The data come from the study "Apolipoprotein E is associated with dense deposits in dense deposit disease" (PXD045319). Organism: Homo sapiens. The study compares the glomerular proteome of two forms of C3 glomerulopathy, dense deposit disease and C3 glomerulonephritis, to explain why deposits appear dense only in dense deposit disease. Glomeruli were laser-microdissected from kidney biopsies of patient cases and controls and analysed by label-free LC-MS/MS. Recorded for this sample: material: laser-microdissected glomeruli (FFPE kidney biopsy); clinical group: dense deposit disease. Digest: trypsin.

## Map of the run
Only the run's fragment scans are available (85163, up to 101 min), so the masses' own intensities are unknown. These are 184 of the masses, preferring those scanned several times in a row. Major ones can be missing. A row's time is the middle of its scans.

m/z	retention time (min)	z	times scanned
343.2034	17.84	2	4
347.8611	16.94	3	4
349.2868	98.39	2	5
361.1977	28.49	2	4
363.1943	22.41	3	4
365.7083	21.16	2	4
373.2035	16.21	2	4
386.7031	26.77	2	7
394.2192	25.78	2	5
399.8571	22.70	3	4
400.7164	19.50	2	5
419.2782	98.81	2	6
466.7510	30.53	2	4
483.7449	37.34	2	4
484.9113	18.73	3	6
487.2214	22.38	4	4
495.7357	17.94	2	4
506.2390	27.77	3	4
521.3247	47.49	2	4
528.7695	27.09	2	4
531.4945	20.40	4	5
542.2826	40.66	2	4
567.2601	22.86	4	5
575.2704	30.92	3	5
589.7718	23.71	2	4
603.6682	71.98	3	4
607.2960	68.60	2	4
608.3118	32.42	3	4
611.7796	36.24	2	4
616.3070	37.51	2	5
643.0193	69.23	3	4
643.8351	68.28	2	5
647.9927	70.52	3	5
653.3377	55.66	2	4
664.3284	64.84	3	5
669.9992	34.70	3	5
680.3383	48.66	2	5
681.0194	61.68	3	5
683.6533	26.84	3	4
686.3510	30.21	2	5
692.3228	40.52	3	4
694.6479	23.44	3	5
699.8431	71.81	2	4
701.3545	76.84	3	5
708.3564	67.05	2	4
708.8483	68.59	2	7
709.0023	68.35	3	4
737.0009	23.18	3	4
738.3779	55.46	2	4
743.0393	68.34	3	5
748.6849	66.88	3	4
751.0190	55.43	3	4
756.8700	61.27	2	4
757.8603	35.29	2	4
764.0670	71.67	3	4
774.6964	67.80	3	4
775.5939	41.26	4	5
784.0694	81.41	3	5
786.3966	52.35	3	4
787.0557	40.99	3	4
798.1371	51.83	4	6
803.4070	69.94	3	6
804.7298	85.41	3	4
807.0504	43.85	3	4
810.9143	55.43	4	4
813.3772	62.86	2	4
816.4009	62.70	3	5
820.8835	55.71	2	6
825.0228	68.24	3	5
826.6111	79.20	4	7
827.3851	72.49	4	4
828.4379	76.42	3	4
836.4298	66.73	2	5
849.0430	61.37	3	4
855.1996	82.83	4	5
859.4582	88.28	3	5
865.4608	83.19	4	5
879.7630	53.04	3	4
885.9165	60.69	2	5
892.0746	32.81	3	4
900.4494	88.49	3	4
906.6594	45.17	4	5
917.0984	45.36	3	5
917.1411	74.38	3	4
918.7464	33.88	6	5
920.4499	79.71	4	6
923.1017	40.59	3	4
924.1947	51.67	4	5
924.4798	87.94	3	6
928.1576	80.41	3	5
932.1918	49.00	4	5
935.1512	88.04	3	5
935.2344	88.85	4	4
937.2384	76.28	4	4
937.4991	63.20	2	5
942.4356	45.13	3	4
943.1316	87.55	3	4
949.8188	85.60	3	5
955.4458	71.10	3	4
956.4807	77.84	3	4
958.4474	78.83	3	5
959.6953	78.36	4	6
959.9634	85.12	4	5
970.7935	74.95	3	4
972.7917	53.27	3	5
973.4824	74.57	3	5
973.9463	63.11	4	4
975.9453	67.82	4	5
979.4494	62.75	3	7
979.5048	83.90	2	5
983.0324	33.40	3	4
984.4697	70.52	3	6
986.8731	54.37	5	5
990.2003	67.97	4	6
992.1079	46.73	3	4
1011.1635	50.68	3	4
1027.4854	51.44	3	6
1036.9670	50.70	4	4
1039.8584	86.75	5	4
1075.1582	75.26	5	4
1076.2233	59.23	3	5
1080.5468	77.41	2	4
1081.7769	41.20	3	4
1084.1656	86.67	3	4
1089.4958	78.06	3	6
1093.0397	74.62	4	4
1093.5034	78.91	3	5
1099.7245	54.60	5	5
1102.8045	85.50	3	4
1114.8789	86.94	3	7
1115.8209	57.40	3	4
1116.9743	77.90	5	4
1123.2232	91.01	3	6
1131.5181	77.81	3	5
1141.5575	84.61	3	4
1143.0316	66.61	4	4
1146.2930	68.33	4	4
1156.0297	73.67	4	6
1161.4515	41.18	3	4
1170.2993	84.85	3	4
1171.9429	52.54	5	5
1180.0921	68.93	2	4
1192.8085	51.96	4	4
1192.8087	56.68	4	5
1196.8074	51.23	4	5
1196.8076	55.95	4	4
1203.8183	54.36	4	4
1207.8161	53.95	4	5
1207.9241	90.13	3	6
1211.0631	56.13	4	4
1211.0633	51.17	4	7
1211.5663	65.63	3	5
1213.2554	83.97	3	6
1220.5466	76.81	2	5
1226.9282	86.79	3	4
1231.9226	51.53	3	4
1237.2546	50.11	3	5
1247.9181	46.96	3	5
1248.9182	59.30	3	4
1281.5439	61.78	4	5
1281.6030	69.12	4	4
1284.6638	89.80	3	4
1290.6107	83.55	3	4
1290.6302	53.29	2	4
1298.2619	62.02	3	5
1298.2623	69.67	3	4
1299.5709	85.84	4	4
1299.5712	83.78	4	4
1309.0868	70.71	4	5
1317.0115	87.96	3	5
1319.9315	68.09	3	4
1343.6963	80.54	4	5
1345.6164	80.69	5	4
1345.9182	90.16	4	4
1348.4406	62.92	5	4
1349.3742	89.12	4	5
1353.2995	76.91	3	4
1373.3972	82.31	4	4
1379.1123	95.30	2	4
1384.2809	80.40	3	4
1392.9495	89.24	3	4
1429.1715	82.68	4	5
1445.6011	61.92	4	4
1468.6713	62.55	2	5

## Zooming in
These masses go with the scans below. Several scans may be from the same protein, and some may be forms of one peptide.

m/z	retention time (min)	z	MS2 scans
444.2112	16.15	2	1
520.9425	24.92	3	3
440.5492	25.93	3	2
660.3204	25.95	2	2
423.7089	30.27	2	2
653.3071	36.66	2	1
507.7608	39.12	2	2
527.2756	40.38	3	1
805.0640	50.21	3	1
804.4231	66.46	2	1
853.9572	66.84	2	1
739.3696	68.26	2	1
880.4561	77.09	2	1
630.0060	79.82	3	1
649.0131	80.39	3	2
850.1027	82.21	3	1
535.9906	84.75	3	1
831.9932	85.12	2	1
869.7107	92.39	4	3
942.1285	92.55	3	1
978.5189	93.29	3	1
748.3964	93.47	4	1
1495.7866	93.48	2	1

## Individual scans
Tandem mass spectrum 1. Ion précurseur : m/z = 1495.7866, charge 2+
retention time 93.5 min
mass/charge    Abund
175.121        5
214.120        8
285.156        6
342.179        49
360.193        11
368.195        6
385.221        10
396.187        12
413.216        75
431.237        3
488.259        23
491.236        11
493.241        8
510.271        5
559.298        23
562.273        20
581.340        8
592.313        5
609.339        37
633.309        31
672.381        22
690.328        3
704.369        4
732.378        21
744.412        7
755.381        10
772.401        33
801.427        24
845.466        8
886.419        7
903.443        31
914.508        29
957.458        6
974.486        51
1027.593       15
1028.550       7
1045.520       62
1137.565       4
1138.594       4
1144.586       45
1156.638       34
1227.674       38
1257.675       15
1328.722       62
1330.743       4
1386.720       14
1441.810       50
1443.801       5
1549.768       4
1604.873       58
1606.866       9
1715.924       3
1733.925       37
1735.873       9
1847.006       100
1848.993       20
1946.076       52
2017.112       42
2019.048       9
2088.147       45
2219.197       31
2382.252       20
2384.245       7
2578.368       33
Fragment matches: 175.121 (y1 +R), 431.237 (y4 +NAA), 488.259 (y5 +G), 559.298 (y6 +A), 672.381 (y7 +L), 801.427 (y8 +E), 914.508 (y9 +L), 1027.593 (y10 +I), 1156.638 (y11 +E), 1227.674 (y12 +A), 1328.722 (y13 +T), 1441.810 (y14 +L), 1604.873 (y15 +Y), 1733.925 (y16 +E), 1847.006 (y17 +L), 1946.076 (y18 +V), 2017.112 (y19 +A), 2088.147 (y20 +A), 2219.197 (y21 +M), 2382.252 (y22 +Y), 2578.368 (y24 +PV), 214.120 (b2 +[+57.0215]-VG), 285.156 (b3 +A), 342.179 (b4 +G), 413.216 (b5 +A), 510.271 (b6 +P), 609.339 (b7 +V), 772.401 (b8 +Y), 903.443 (b9 +M), 974.486 (b10 +A), 1045.520 (b11 +A), 1144.586 (b12 +V), 1257.675 (b13 +L), 1386.720 (b14 +E), 1549.768 (b15 +Y), 1715.924 (y16-H2O), 385.221 (a5), 581.340 (a7), 744.412 (a8), 360.193 (int. PVY), 491.236 (int. PVYM), 562.273 (int. PVYMA), 633.309 (int. PVYMAA)
Proposed peptides:
* [+57.0215]-VGAGAPVYMAAVLEYLTAEILELAGNAAR: 60%
* anything else: 40%

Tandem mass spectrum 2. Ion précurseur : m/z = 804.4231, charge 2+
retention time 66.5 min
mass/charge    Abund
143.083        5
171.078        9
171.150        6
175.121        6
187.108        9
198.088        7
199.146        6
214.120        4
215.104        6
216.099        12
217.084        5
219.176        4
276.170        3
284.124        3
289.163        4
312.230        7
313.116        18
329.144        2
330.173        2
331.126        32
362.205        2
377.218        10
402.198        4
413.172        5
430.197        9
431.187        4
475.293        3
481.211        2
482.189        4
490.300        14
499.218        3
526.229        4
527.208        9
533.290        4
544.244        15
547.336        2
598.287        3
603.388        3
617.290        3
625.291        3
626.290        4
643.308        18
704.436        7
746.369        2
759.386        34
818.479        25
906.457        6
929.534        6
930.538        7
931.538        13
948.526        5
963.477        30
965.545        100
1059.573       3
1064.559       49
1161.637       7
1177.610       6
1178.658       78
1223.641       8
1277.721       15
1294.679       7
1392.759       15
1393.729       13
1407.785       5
Fragment matches: 175.121 (y1 +R), 276.170 (y2 +T), 377.218 (y3 +T), 490.300 (y4 +L), 603.388 (y5 +I), 704.436 (y6 +T), 818.479 (y7 +N), 965.545 (y8 +F), 1178.658 (y10 +NV), 1277.721 (y11 +V), 1392.759 (y12 +D), 216.099 (b2 +[+57.0215]-GT), 331.126 (b3 +D), 430.197 (b4 +V), 544.244 (b5 +N), 643.308 (b6 +V), 948.526 (y8-NH3), 1161.637 (y10-NH3), 198.088 (b2-H2O), 313.116 (b3-H2O), 526.229 (b5-H2O), 527.208 (b5-NH3), 625.291 (b6-H2O), 626.290 (b6-NH3), 402.198 (a4), 187.108 (int. DV-CO), 214.120 (int. VN), 215.104 (int. DV), 217.084 (int. TD)
Proposed peptides:
* [+57.0215]-GTDVNVFNTILTTR: 60%
* anything else: 40%

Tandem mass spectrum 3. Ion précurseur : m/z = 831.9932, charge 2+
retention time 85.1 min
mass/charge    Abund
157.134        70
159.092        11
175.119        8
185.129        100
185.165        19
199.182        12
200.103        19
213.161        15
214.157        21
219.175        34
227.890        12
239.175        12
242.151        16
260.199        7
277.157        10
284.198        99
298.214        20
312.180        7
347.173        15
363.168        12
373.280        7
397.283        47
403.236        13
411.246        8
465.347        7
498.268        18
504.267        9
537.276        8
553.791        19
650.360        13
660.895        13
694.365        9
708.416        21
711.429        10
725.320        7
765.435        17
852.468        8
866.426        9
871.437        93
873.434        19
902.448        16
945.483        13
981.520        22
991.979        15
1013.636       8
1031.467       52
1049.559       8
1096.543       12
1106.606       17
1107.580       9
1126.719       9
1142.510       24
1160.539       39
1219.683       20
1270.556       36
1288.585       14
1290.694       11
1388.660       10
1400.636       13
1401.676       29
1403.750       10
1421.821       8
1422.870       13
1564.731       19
Fragment matches: 260.199 (y2 +LK), 373.280 (y3 +L), 1013.636 (y9), 1126.719 (y10 +L), 660.895 (y12++ +GH), 1421.821 (y13 +T), 711.429 (y13++), 242.151 (b2 +[+57.0215]-AL), 537.276 (b5 +TGH), 650.360 (b6 +L), 504.267 (b9++ +EEV), 553.791 (b10++ +V), 1219.683 (b11 +L), 1290.694 (b12 +A), 214.157 (a2)
Proposed peptides:
* [+57.0215]-ALTGHLEEVVLALLK: 30%
* anything else: 70%

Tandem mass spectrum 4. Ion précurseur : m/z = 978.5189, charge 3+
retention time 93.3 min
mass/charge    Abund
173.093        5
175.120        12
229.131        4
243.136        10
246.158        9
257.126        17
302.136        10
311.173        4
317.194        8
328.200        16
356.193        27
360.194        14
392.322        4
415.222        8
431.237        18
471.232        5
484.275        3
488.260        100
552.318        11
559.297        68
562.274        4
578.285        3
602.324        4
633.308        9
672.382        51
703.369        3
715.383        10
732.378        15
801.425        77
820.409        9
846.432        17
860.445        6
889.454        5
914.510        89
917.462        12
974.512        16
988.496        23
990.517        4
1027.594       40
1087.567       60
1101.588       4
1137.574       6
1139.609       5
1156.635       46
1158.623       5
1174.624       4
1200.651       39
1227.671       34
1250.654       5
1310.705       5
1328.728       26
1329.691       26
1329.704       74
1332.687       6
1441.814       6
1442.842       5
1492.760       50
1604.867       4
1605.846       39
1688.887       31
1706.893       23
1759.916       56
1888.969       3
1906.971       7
Fragment matches: 175.120 (y1 +R), 246.158 (y2 +A), 317.194 (y3 +A), 431.237 (y4 +N), 488.260 (y5 +G), 559.297 (y6 +A), 672.382 (y7 +L), 801.425 (y8 +E), 914.510 (y9 +L), 1027.594 (y10 +I), 1156.635 (y11 +E), 1227.671 (y12 +A), 1328.728 (y13 +T), 1441.814 (y14 +L), 1604.867 (y15 +Y), 356.193 (b5), 552.318 (b7 +PV), 715.383 (b8 +Y), 846.432 (b9 +M), 917.462 (b10 +A), 988.496 (b11 +A), 1087.567 (b12 +V), 1200.651 (b13 +L), 1329.691 (b14 +E), 1492.760 (b15 +Y), 1605.846 (b16 +L), 1706.893 (b17 +T), 1906.971 (b19 +AE), 229.131 (y2-NH3), 471.232 (y5-NH3), 1139.609 (y11-NH3), 1310.705 (y13-H2O), 1101.588 (y21-NH3++), 1688.887 (b17-H2O), 1759.916 (b18-H2O), 1888.969 (b19-H2O), 328.200 (a5), 173.093 (int. TA), 243.136 (int. LE), 257.126 (int. NAA), 302.136 (int. TAE), 360.194 (int. PVY), 415.222 (int. LTAE), 562.274 (int. PVYMA), 633.308 (int. PVYMAA)
Proposed peptides:
* VGAGAPVYMAAVLEYLTAEILELAGNAAR: 99%

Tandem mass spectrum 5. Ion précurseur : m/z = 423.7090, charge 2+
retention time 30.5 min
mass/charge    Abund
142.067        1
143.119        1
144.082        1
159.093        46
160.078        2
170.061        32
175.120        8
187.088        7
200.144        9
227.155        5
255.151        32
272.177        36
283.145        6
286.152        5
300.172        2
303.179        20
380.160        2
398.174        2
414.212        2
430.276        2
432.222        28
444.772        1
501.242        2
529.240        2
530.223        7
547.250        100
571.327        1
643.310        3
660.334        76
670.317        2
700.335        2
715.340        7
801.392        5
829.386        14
Fragment matches: 175.120 (y1 +R), 432.222 (y4 +ADA), 660.334 (y6 +VE), 286.152 (b2 +WV), 414.212 (y4-H2O), 643.310 (y6-NH3), 159.093 (immonium W)
Proposed peptides:
* WVEADAR: 85%
* anything else: 15%

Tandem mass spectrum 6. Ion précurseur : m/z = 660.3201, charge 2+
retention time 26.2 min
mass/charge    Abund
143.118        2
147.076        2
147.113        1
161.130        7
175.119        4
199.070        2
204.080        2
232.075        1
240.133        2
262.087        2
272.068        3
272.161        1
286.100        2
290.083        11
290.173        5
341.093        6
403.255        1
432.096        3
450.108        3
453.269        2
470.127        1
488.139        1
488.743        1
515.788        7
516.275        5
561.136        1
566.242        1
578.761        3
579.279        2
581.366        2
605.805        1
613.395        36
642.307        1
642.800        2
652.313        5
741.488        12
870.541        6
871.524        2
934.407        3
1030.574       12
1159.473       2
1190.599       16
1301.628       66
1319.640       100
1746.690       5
Fragment matches: nothing assigned
Proposed peptides: no confident match

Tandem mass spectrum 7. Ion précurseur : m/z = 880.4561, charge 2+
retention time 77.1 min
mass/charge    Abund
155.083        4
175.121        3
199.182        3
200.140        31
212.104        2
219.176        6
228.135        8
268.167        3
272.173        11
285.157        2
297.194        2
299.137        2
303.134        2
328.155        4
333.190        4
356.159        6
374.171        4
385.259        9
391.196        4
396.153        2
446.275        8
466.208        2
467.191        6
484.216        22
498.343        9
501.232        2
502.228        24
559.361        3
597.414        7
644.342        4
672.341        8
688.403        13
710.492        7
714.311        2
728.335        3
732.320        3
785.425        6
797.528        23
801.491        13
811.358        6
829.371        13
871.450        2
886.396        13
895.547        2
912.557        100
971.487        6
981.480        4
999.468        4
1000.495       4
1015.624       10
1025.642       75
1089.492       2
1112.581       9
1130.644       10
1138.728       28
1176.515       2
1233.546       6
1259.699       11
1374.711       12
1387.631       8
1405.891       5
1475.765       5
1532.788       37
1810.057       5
Fragment matches: 175.121 (y1 +R), 333.190 (y3 +AS), 446.275 (y4 +L), 559.361 (y5 +I), 688.403 (y6 +E), 801.491 (y7 +I), 1015.624 (y9 +TL), 1130.644 (y10 +D), 1259.699 (y11 +E), 1374.711 (y12 +D), 1475.765 (y13 +T), 1532.788 (y14 +G), 228.135 (b2 +[+57.0215]-GL), 285.157 (b3 +G), 501.232 (b5 +TD), 200.140 (a2), 871.450 (precursor-H2O++)
Proposed peptides:
* [+57.0215]-GLGTDEDTLIEILASR: 70%
* anything else: 30%

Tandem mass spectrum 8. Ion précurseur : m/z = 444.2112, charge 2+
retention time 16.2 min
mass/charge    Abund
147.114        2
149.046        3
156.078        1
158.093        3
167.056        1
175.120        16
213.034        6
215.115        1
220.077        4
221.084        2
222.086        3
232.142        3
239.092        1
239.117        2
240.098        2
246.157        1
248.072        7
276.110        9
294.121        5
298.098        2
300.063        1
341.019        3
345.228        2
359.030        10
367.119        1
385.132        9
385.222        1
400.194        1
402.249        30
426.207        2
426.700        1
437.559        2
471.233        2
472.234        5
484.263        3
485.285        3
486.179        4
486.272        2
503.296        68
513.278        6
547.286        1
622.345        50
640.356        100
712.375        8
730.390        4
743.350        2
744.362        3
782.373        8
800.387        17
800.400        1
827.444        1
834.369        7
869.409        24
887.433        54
Fragment matches: 175.120 (y1 +R), 232.142 (y2 +G), 345.228 (y3 +L), 402.249 (y4 +G), 503.296 (y5 +T), 640.356 (y6 +H), 800.387 (y7 +C[+57.0215]), 248.072 (b2 +SC[+57.0215]), 385.132 (b3 +H), 486.179 (b4 +T), 158.093 (y1-NH3), 215.115 (y2-NH3), 385.222 (y4-NH3), 485.285 (y5-H2O), 486.272 (y5-NH3), 622.345 (y6-H2O), 782.373 (y7-H2O), 367.119 (b3-H2O), 220.077 (a2), 239.117 (int. HT), 298.098 (int. C[+57.0215]H)
Proposed peptides:
* SC[+57.0215]HTGLGR: 95%

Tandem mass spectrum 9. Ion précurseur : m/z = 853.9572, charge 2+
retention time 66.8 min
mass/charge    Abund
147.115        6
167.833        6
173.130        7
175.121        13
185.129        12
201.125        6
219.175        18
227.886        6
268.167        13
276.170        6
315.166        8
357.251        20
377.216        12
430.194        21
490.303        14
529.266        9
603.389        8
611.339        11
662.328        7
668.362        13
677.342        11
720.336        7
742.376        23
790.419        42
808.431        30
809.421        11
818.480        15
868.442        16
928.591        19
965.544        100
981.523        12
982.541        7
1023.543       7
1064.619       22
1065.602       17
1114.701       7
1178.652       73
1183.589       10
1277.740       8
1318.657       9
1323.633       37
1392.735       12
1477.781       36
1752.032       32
Fragment matches: 175.121 (y1 +R), 276.170 (y2 +T), 377.216 (y3 +T), 490.303 (y4 +L), 603.389 (y5 +I), 818.480 (y7 +NT), 965.544 (y8 +F), 1064.619 (y9 +V), 1178.652 (y10 +N), 1277.740 (y11 +V), 1392.735 (y12 +D), 315.166 (b3 +K[+27.9949]GT), 430.194 (b4 +D), 529.266 (b5 +V), 742.376 (b7 +NV)
Proposed peptides:
* K[+27.9949]GTDVNVFNTILTTR: 85%
* anything else: 15%

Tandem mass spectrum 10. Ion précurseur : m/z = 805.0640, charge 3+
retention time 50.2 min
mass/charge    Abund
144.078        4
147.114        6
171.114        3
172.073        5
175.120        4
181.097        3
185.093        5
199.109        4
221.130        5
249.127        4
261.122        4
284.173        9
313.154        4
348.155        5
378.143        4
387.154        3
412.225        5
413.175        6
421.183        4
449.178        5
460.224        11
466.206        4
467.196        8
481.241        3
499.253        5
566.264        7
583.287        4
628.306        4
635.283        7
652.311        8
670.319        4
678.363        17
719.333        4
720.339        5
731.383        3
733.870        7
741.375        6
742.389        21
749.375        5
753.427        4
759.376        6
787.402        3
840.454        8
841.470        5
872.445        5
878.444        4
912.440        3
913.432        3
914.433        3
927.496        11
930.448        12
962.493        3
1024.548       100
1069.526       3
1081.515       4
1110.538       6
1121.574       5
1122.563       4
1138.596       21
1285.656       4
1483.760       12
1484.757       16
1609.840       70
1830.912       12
Fragment matches: 147.114 (y1 +K), 284.173 (y2 +H), 753.427 (y7), 840.454 (y8 +S), 927.496 (y9 +S), 1024.548 (y10 +P), 1138.596 (y11 +N), 1285.656 (y12 +F), 1483.760 (y14 +PT), 742.389 (y14++), 872.445 (y16++ +PY), 1830.912 (y17 +S), 1121.574 (y22++), 172.073 (b2 +[+57.0215]-GG), 413.175 (b5 +PGS), 583.287 (b7 +AV), 670.319 (b8 +S), 930.448 (b10 +PY), 412.225 (y8-NH3++), 733.870 (y14-NH3++), 466.206 (b6-H2O), 652.311 (b8-H2O), 1110.538 (b12-H2O), 144.078 (a2), 171.114 (int. AV), 181.097 (int. PT-H2O), 185.093 (int. SP), 199.109 (int. PT), 313.154 (int. PGSA), 348.155 (int. SPY), 387.154 (int. PSSD), 460.224 (int. PTFN), 499.253 (int. PGSAVS), 720.339 (int. PYPTFN), 1484.757 (y14 iso1)
Proposed peptides:
* [+57.0215]-GGPGSAVSPYPTFNPSSDVAALHK: 65%
* anything else: 35%

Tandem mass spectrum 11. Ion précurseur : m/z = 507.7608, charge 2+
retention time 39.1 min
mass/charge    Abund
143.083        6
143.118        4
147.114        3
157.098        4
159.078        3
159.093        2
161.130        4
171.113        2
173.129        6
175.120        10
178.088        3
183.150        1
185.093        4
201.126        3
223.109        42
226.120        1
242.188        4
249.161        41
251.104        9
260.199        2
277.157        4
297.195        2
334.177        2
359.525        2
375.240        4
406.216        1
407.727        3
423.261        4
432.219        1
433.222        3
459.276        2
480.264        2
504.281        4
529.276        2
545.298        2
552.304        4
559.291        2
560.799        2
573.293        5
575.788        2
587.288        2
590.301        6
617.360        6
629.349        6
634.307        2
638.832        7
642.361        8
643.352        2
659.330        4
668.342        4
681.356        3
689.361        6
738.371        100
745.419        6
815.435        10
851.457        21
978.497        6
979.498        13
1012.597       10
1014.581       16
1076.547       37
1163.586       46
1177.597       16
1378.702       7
Fragment matches: nothing assigned
Proposed peptides: no peptide assigned

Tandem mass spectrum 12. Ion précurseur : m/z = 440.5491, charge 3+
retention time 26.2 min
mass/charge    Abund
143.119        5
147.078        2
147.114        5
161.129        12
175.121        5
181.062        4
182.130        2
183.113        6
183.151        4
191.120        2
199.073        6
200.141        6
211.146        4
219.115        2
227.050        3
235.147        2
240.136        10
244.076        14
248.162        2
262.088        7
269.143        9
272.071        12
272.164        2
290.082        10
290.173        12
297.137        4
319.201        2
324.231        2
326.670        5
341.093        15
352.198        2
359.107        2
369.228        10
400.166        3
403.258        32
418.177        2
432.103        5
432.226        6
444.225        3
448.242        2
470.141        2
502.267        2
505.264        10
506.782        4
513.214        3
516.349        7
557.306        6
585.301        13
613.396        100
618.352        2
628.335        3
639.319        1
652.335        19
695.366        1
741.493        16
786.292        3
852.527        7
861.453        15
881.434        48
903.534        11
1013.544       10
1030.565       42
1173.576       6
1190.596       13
Fragment matches: nothing assigned
Proposed peptides: not identified

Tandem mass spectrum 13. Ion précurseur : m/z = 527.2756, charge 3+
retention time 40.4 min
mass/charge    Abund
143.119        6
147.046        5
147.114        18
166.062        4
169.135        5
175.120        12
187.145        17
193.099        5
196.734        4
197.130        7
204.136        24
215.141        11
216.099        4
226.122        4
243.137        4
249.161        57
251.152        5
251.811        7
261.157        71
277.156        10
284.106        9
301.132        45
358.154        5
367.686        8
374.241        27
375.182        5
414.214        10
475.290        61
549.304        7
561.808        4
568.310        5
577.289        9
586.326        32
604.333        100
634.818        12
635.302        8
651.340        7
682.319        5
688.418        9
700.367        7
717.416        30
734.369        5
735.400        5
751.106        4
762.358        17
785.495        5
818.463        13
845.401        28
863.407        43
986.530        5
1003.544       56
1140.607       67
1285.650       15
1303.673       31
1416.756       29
Fragment matches: 147.114 (y1 +K), 204.136 (y2 +G), 261.157 (y3 +G), 374.241 (y4 +L), 475.290 (y5 +T), 604.333 (y6 +E), 717.416 (y7 +L), 818.463 (y8 +T), 1003.544 (y10 +GQ), 1140.607 (y11 +H), 1303.673 (y12 +Y), 1416.756 (y13 +L), 277.156 (b2 +YL), 762.358 (b6), 863.407 (b7 +T), 586.326 (y6-H2O), 986.530 (y10-NH3), 561.808 (y11-H2O++), 1285.650 (y12-H2O), 700.367 (y13-NH3++), 845.401 (b7-H2O), 651.340 (b11-H2O++), 249.161 (a2), 734.369 (a6), 187.145 (int. TL-CO), 197.130 (int. TL-H2O), 215.141 (int. TL), 243.137 (int. LE), 301.132 (int. YH), 358.154 (int. YHG), 414.214 (int. LYH)
Proposed peptides:
* YLYHGQTLETLGGK: 99%

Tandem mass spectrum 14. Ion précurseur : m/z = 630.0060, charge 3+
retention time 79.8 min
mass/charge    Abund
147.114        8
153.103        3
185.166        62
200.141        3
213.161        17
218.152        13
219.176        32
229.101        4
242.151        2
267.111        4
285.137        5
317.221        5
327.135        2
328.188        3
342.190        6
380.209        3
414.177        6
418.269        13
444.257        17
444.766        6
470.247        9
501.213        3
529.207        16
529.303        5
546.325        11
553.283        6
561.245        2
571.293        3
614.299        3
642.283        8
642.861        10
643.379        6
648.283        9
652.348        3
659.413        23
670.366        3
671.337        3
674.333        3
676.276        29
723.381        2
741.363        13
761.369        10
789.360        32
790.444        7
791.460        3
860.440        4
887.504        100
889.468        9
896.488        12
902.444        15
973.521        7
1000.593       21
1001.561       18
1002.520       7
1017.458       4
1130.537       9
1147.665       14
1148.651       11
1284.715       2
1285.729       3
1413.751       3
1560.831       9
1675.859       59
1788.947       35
Fragment matches: 147.114 (y1 +K), 218.152 (y2 +A), 317.221 (y3 +V), 418.269 (y4 +T), 546.325 (y5 +Q), 659.413 (y6 +L), 790.444 (y7 +M), 887.504 (y8 +P), 444.257 (y8++), 1000.593 (y9 +L), 1147.665 (y10 +F), 1284.715 (y11 +H), 642.861 (y11++), 1413.751 (y12 +E), 1560.831 (y13 +F), 1675.859 (y14 +D), 1788.947 (y15 +L), 213.161 (b2 +VL), 328.188 (b3 +D), 741.363 (b6 +FEH), 200.141 (y2-H2O), 529.303 (y5-NH3), 185.166 (a2), 229.101 (int. PM), 242.151 (int. LQ), 267.111 (int. EH), 285.137 (int. HF), 414.177 (int. FEH), 470.247 (int. PMLQ), 529.207 (int. DFEH), 561.245 (int. FEHF), 571.293 (int. PMLQT), 670.366 (int. PMLQTV), 1285.729 (y11 iso1)
Proposed peptides:
* VLDFEHFLPMLQTVAK: 99%

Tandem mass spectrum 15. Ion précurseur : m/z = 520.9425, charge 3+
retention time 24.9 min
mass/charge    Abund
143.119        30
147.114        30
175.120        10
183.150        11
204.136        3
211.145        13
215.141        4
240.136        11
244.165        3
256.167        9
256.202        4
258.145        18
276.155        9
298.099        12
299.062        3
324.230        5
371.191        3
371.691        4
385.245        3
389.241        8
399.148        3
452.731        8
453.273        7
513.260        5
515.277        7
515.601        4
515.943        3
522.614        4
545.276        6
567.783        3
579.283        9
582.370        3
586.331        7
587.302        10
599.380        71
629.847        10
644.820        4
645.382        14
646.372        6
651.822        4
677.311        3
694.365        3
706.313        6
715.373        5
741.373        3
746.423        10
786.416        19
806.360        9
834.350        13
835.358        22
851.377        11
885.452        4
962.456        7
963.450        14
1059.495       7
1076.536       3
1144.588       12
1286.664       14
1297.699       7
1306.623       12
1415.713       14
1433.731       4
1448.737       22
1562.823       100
Fragment matches: nothing assigned
Proposed peptides: unassigned

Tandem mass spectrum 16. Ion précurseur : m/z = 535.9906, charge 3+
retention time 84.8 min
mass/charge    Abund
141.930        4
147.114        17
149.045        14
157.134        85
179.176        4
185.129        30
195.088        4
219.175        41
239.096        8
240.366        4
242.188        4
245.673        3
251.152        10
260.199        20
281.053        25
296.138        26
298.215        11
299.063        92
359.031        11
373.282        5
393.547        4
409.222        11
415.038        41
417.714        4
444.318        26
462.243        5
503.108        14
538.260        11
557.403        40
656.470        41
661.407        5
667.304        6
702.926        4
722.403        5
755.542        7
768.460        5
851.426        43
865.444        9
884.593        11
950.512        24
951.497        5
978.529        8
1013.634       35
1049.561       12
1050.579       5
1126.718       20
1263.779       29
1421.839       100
Fragment matches: 147.114 (y1 +K), 260.199 (y2 +L), 373.282 (y3 +L), 444.318 (y4 +A), 557.403 (y5 +L), 656.470 (y6 +V), 755.542 (y7 +V), 884.593 (y8 +E), 1013.634 (y9 +E), 1126.718 (y10 +L), 1263.779 (y11 +H), 1421.839 (y13 +TG), 185.129 (b2 +AL), 851.426 (b8), 950.512 (b9 +V), 1049.561 (b10 +V), 242.188 (y2-H2O), 462.243 (b5-H2O), 157.134 (a2), 195.088 (int. GH), 251.152 (int. HL), 296.138 (int. TGH), 298.215 (int. LAL), 409.222 (int. LTGH)
Proposed peptides:
* ALTGHLEEVVLALLK: 99%

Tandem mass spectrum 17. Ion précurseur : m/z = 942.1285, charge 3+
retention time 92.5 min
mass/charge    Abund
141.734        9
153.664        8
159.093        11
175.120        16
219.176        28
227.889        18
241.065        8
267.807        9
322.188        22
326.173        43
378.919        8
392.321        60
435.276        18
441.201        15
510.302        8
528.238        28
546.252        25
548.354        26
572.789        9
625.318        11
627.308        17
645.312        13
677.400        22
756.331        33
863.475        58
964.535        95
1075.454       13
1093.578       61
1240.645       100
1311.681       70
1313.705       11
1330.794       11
Fragment matches: 175.120 (y1 +R), 322.188 (y2 +F), 435.276 (y3 +I), 548.354 (y4 +I), 677.400 (y5 +E), 863.475 (y6 +W), 964.535 (y7 +T), 1093.578 (y8 +E), 1240.645 (y9 +F), 1311.681 (y10 +A), 645.312 (b6), 1075.454 (b9 +EWD), 528.238 (b5-H2O), 627.308 (b6-H2O), 756.331 (b7-H2O), 326.173 (int. DPL), 441.201 (int. DPLD), 159.093 (immonium W)
Proposed peptides:
* ETSVEVEWDPLDIAFETWEIIFR: 99%

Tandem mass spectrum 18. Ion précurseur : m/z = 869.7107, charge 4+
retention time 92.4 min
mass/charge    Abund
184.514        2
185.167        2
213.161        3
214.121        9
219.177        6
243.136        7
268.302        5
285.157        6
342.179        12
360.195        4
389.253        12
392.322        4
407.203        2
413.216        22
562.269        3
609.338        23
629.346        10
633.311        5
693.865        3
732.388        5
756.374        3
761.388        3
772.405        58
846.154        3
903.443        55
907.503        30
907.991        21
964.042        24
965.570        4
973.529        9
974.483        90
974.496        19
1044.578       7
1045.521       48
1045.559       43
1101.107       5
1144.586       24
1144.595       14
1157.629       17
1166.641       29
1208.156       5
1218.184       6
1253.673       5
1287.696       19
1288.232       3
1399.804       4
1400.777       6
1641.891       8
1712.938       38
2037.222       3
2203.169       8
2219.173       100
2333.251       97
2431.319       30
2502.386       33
Fragment matches: 389.253 (y3 +NKK), 973.529 (y9), 1157.629 (y11 +LA), 1641.891 (y15), 1712.938 (y16 +A), 907.503 (y17++ +T), 964.042 (y18++ +L), 1045.559 (y19++ +Y), 2219.173 (y20 +E), 1166.641 (y21++ +L), 2431.319 (y22 +V), 2502.386 (y23 +A), 214.121 (b2 +[+57.0215]-VG), 285.157 (b3 +A), 342.179 (b4 +G), 413.216 (b5 +A), 609.338 (b7 +PV), 772.405 (b8 +Y), 903.443 (b9 +M), 974.483 (b10 +A), 1045.521 (b11 +A), 1144.586 (b12 +V), 185.167 (int. VL-CO), 213.161 (int. VL), 243.136 (int. LE), 360.195 (int. PVY), 562.269 (int. PVYMA), 633.311 (int. PVYMAA)
Proposed peptides:
* [+57.0215]-VGAGAPVYMAAVLEYLTAEILELAGNAARDNKK: 75%
* anything else: 25%

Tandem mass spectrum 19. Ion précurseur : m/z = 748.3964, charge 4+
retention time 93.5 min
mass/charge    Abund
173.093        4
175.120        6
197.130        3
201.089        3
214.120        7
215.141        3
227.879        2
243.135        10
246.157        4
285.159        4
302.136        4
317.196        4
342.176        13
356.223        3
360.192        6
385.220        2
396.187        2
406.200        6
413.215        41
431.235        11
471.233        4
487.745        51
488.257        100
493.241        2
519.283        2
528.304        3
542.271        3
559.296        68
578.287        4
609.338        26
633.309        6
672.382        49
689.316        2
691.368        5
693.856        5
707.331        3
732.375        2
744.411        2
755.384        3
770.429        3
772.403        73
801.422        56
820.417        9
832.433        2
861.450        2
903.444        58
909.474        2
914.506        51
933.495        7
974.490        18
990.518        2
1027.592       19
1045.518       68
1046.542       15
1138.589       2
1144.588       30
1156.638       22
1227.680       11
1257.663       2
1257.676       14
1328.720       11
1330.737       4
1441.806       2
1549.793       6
Relative to scan 4, this peptide measures about 57.02 Da heavier. The peaks in common include that scan's y7, y8, y9, y10, y11, y12, y13 and y14. Shifted by that mass: that scan's b5 to 413.215, b7 to 609.338, b8 to 772.403, b9 to 903.444, b10 to 974.490.
Fragment matches: 175.120 (y1 +R), 246.157 (y2 +A), 317.196 (y3 +A), 431.235 (y4 +N), 488.257 (y5 +G), 559.296 (y6 +A), 672.382 (y7 +L), 801.422 (y8 +E), 914.506 (y9 +L), 1027.592 (y10 +I), 1156.638 (y11 +E), 1227.680 (y12 +A), 1328.720 (y13 +T), 1441.806 (y14 +L), 214.120 (b2 +[+57.0215]-VG), 285.159 (b3 +A), 342.176 (b4 +G), 413.215 (b5 +A), 609.338 (b7 +PV), 772.403 (b8 +Y), 903.444 (b9 +M), 974.490 (b10 +A), 1045.518 (b11 +A), 1144.588 (b12 +V), 1257.663 (b13 +L), 1549.793 (b15 +EY), 471.233 (y5-NH3), 542.271 (y6-NH3), 385.220 (a5), 744.411 (a8), 173.093 (int. TA), 197.130 (int. PV), 201.089 (int. AE), 215.141 (int. LT), 243.135 (int. LE), 302.136 (int. TAE), 360.192 (int. PVY), 406.200 (int. LEY), 519.283 (int. LEYL), 633.309 (int. PVYMAA)
Proposed peptides:
* [+57.0215]-VGAGAPVYMAAVLEYLTAEILELAGNAAR: 75%
* anything else: 25%

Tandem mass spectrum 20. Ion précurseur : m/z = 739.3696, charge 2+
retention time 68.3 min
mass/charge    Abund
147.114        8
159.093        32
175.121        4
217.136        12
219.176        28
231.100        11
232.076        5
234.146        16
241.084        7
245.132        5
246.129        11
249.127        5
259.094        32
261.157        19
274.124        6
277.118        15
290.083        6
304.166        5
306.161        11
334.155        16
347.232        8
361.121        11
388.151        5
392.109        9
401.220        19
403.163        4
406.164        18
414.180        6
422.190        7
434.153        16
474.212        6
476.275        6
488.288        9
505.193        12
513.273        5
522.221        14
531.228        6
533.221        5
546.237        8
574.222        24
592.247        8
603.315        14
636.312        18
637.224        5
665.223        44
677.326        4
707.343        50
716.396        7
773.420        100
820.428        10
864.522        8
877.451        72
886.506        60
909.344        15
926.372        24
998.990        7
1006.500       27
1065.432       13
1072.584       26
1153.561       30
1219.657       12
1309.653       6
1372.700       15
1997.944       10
Fragment matches: 147.114 (y1 +K), 261.157 (y2 +N), 488.288 (y4 +NL), 603.315 (y5 +D), 716.396 (y6 +L), 773.420 (y7 +G), 886.506 (y8 +L), 1072.584 (y9 +W), 1219.657 (y10 +F), 259.094 (b2 +EE), 406.164 (b3 +F), 592.247 (b4 +W), 241.084 (b2-H2O), 388.151 (b3-H2O), 231.100 (a2), 159.093 (immonium W)
Proposed peptides:
* EEFWLGLDNLNK: 99%

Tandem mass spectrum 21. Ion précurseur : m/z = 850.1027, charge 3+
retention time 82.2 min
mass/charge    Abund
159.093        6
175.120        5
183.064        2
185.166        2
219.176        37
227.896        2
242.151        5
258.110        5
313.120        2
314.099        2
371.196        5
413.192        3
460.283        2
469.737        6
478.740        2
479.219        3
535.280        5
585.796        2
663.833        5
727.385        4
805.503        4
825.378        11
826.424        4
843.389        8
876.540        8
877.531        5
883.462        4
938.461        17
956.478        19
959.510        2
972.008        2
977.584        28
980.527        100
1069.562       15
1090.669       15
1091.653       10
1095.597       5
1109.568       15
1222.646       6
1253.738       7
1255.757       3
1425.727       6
Fragment matches: 175.120 (y1 +R), 727.385 (y5), 883.462 (y7 +GV), 980.527 (y8 +P), 1109.568 (y9 +E), 1222.646 (y10 +L), 843.389 (b8), 956.478 (b9 +I), 1069.562 (b10 +I), 825.378 (b8-H2O), 938.461 (b9-H2O), 242.151 (int. IQ), 258.110 (int. QE), 371.196 (int. IQE)
Proposed peptides:
* [+57.0215]-VPGDQTSTIIQELEPGVEYFIR: 25%
* anything else: 75%

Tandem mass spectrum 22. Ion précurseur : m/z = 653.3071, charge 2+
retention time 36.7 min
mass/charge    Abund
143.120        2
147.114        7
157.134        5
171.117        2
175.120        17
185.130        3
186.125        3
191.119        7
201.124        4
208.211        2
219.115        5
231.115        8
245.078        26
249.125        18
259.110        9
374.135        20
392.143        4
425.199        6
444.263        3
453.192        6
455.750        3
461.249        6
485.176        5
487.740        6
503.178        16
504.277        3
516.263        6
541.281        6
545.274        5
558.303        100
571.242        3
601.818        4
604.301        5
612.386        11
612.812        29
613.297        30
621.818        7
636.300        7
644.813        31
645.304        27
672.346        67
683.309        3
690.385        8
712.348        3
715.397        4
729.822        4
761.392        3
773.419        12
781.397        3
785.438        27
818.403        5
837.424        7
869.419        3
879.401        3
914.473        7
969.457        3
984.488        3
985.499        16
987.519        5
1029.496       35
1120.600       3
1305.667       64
Fragment matches: 175.120 (y1 +R), 461.249 (y4 +SAQ), 558.303 (y5 +P), 672.346 (y6 +N), 785.438 (y7 +L), 914.473 (y8 +E), 1029.496 (y9 +D), 392.143 (b3 +EFD), 541.281 (y5-NH3), 259.110 (b2-H2O), 374.135 (b3-H2O), 503.178 (b4-H2O), 249.125 (a2), 245.078 (int. DE)
Proposed peptides:
* EFDELNPSAQR: 99%

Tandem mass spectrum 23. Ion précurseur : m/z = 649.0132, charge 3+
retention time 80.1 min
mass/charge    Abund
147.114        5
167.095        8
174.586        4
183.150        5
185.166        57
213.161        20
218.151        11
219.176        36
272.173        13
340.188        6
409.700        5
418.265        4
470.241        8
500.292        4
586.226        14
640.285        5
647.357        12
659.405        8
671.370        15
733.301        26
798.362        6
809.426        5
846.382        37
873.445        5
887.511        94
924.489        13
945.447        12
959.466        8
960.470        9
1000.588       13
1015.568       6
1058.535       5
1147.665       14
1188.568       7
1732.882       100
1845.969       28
Against scan 14, the neutral mass is about 57.02 Da heavier. Recurring here: scan 14's b2, y1, y2, y4, y6, y8, y9 and y10. Shifted by that mass, divided by the ion's charge: that scan's y11++ to 671.370, y14 to 1732.882, y15 to 1845.969.
Fragment matches: 147.114 (y1 +K), 218.151 (y2 +A), 418.265 (y4 +TV), 659.405 (y6 +LQ), 887.511 (y8 +PM), 1000.588 (y9 +L), 1147.665 (y10 +F), 671.370 (y11++ +H[+57.0215]), 809.426 (y13++ +FE), 1732.882 (y14 +D), 1845.969 (y15 +L), 213.161 (b2 +VL), 945.447 (b7), 1058.535 (b8 +L), 185.166 (a2), 470.241 (int. PMLQ), 586.226 (int. DFEH[+57.0215])
Proposed peptides:
* VLDFEH[+57.0215]FLPMLQTVAK: 75%
* anything else: 25%

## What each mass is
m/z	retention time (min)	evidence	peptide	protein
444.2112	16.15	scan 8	SC[+57.0215]HTGLGR	TF
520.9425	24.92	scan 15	unassigned	-
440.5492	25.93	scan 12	unassigned	-
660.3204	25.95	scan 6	unassigned	-
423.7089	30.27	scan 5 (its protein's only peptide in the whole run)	WVEADAR	WHAMM (rests on one peptide)
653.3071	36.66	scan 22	EFDELNPSAQR	ATP2A2
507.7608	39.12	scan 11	unassigned	-
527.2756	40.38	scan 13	YLYHGQTLETLGGK	TGFBI
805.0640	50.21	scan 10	[+57.0215]-GGPGSAVSPYPTFNPSSDVAALHK (uncertain)	ANXA1, if the peptide is right
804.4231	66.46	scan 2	[+57.0215]-GTDVNVFNTILTTR (uncertain)	ANXA1, if the peptide is right
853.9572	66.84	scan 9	K[+27.9949]GTDVNVFNTILTTR	ANXA1
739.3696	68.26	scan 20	EEFWLGLDNLNK	TNC
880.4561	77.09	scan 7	[+57.0215]-GLGTDEDTLIEILASR (uncertain)	ANXA1, if the peptide is right
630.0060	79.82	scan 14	VLDFEHFLPMLQTVAK	MYL6
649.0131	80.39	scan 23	VLDFEH[+57.0215]FLPMLQTVAK (uncertain)	MYL6, if the peptide is right
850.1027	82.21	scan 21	[+57.0215]-VPGDQTSTIIQELEPGVEYFIR (only a guess)	TNC, if the peptide is right
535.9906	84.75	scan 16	ALTGHLEEVVLALLK	ANXA1
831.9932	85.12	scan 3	[+57.0215]-ALTGHLEEVVLALLK (only a guess)	ANXA1, if the peptide is right
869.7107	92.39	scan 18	[+57.0215]-VGAGAPVYMAAVLEYLTAEILELAGNAARDNKK (uncertain)	H2AC18 (or a close relative), if the peptide is right
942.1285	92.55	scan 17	ETSVEVEWDPLDIAFETWEIIFR	TNC
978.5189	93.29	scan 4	VGAGAPVYMAAVLEYLTAEILELAGNAAR	H2AC18 (or a close relative)
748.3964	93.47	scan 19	[+57.0215]-VGAGAPVYMAAVLEYLTAEILELAGNAAR (uncertain)	H2AC18 (or a close relative), if the peptide is right
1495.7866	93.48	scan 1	[+57.0215]-VGAGAPVYMAAVLEYLTAEILELAGNAAR (uncertain)	H2AC18 (or a close relative), if the peptide is right

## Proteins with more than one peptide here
- Scans 9 and 16: 2 peptides of Annexin A1 (ANXA1, P04083). These scans cover residues 99-113 and 214-228 of its 346 residues. Scans 2, 3, 7 and 10 may belong here too.
- Scans 17 and 20: 2 peptides of Tenascin (TNC, P24821). These scans cover residues 725-747 and 2052-2063 of its 2201 residues. Scan 21 may belong here too.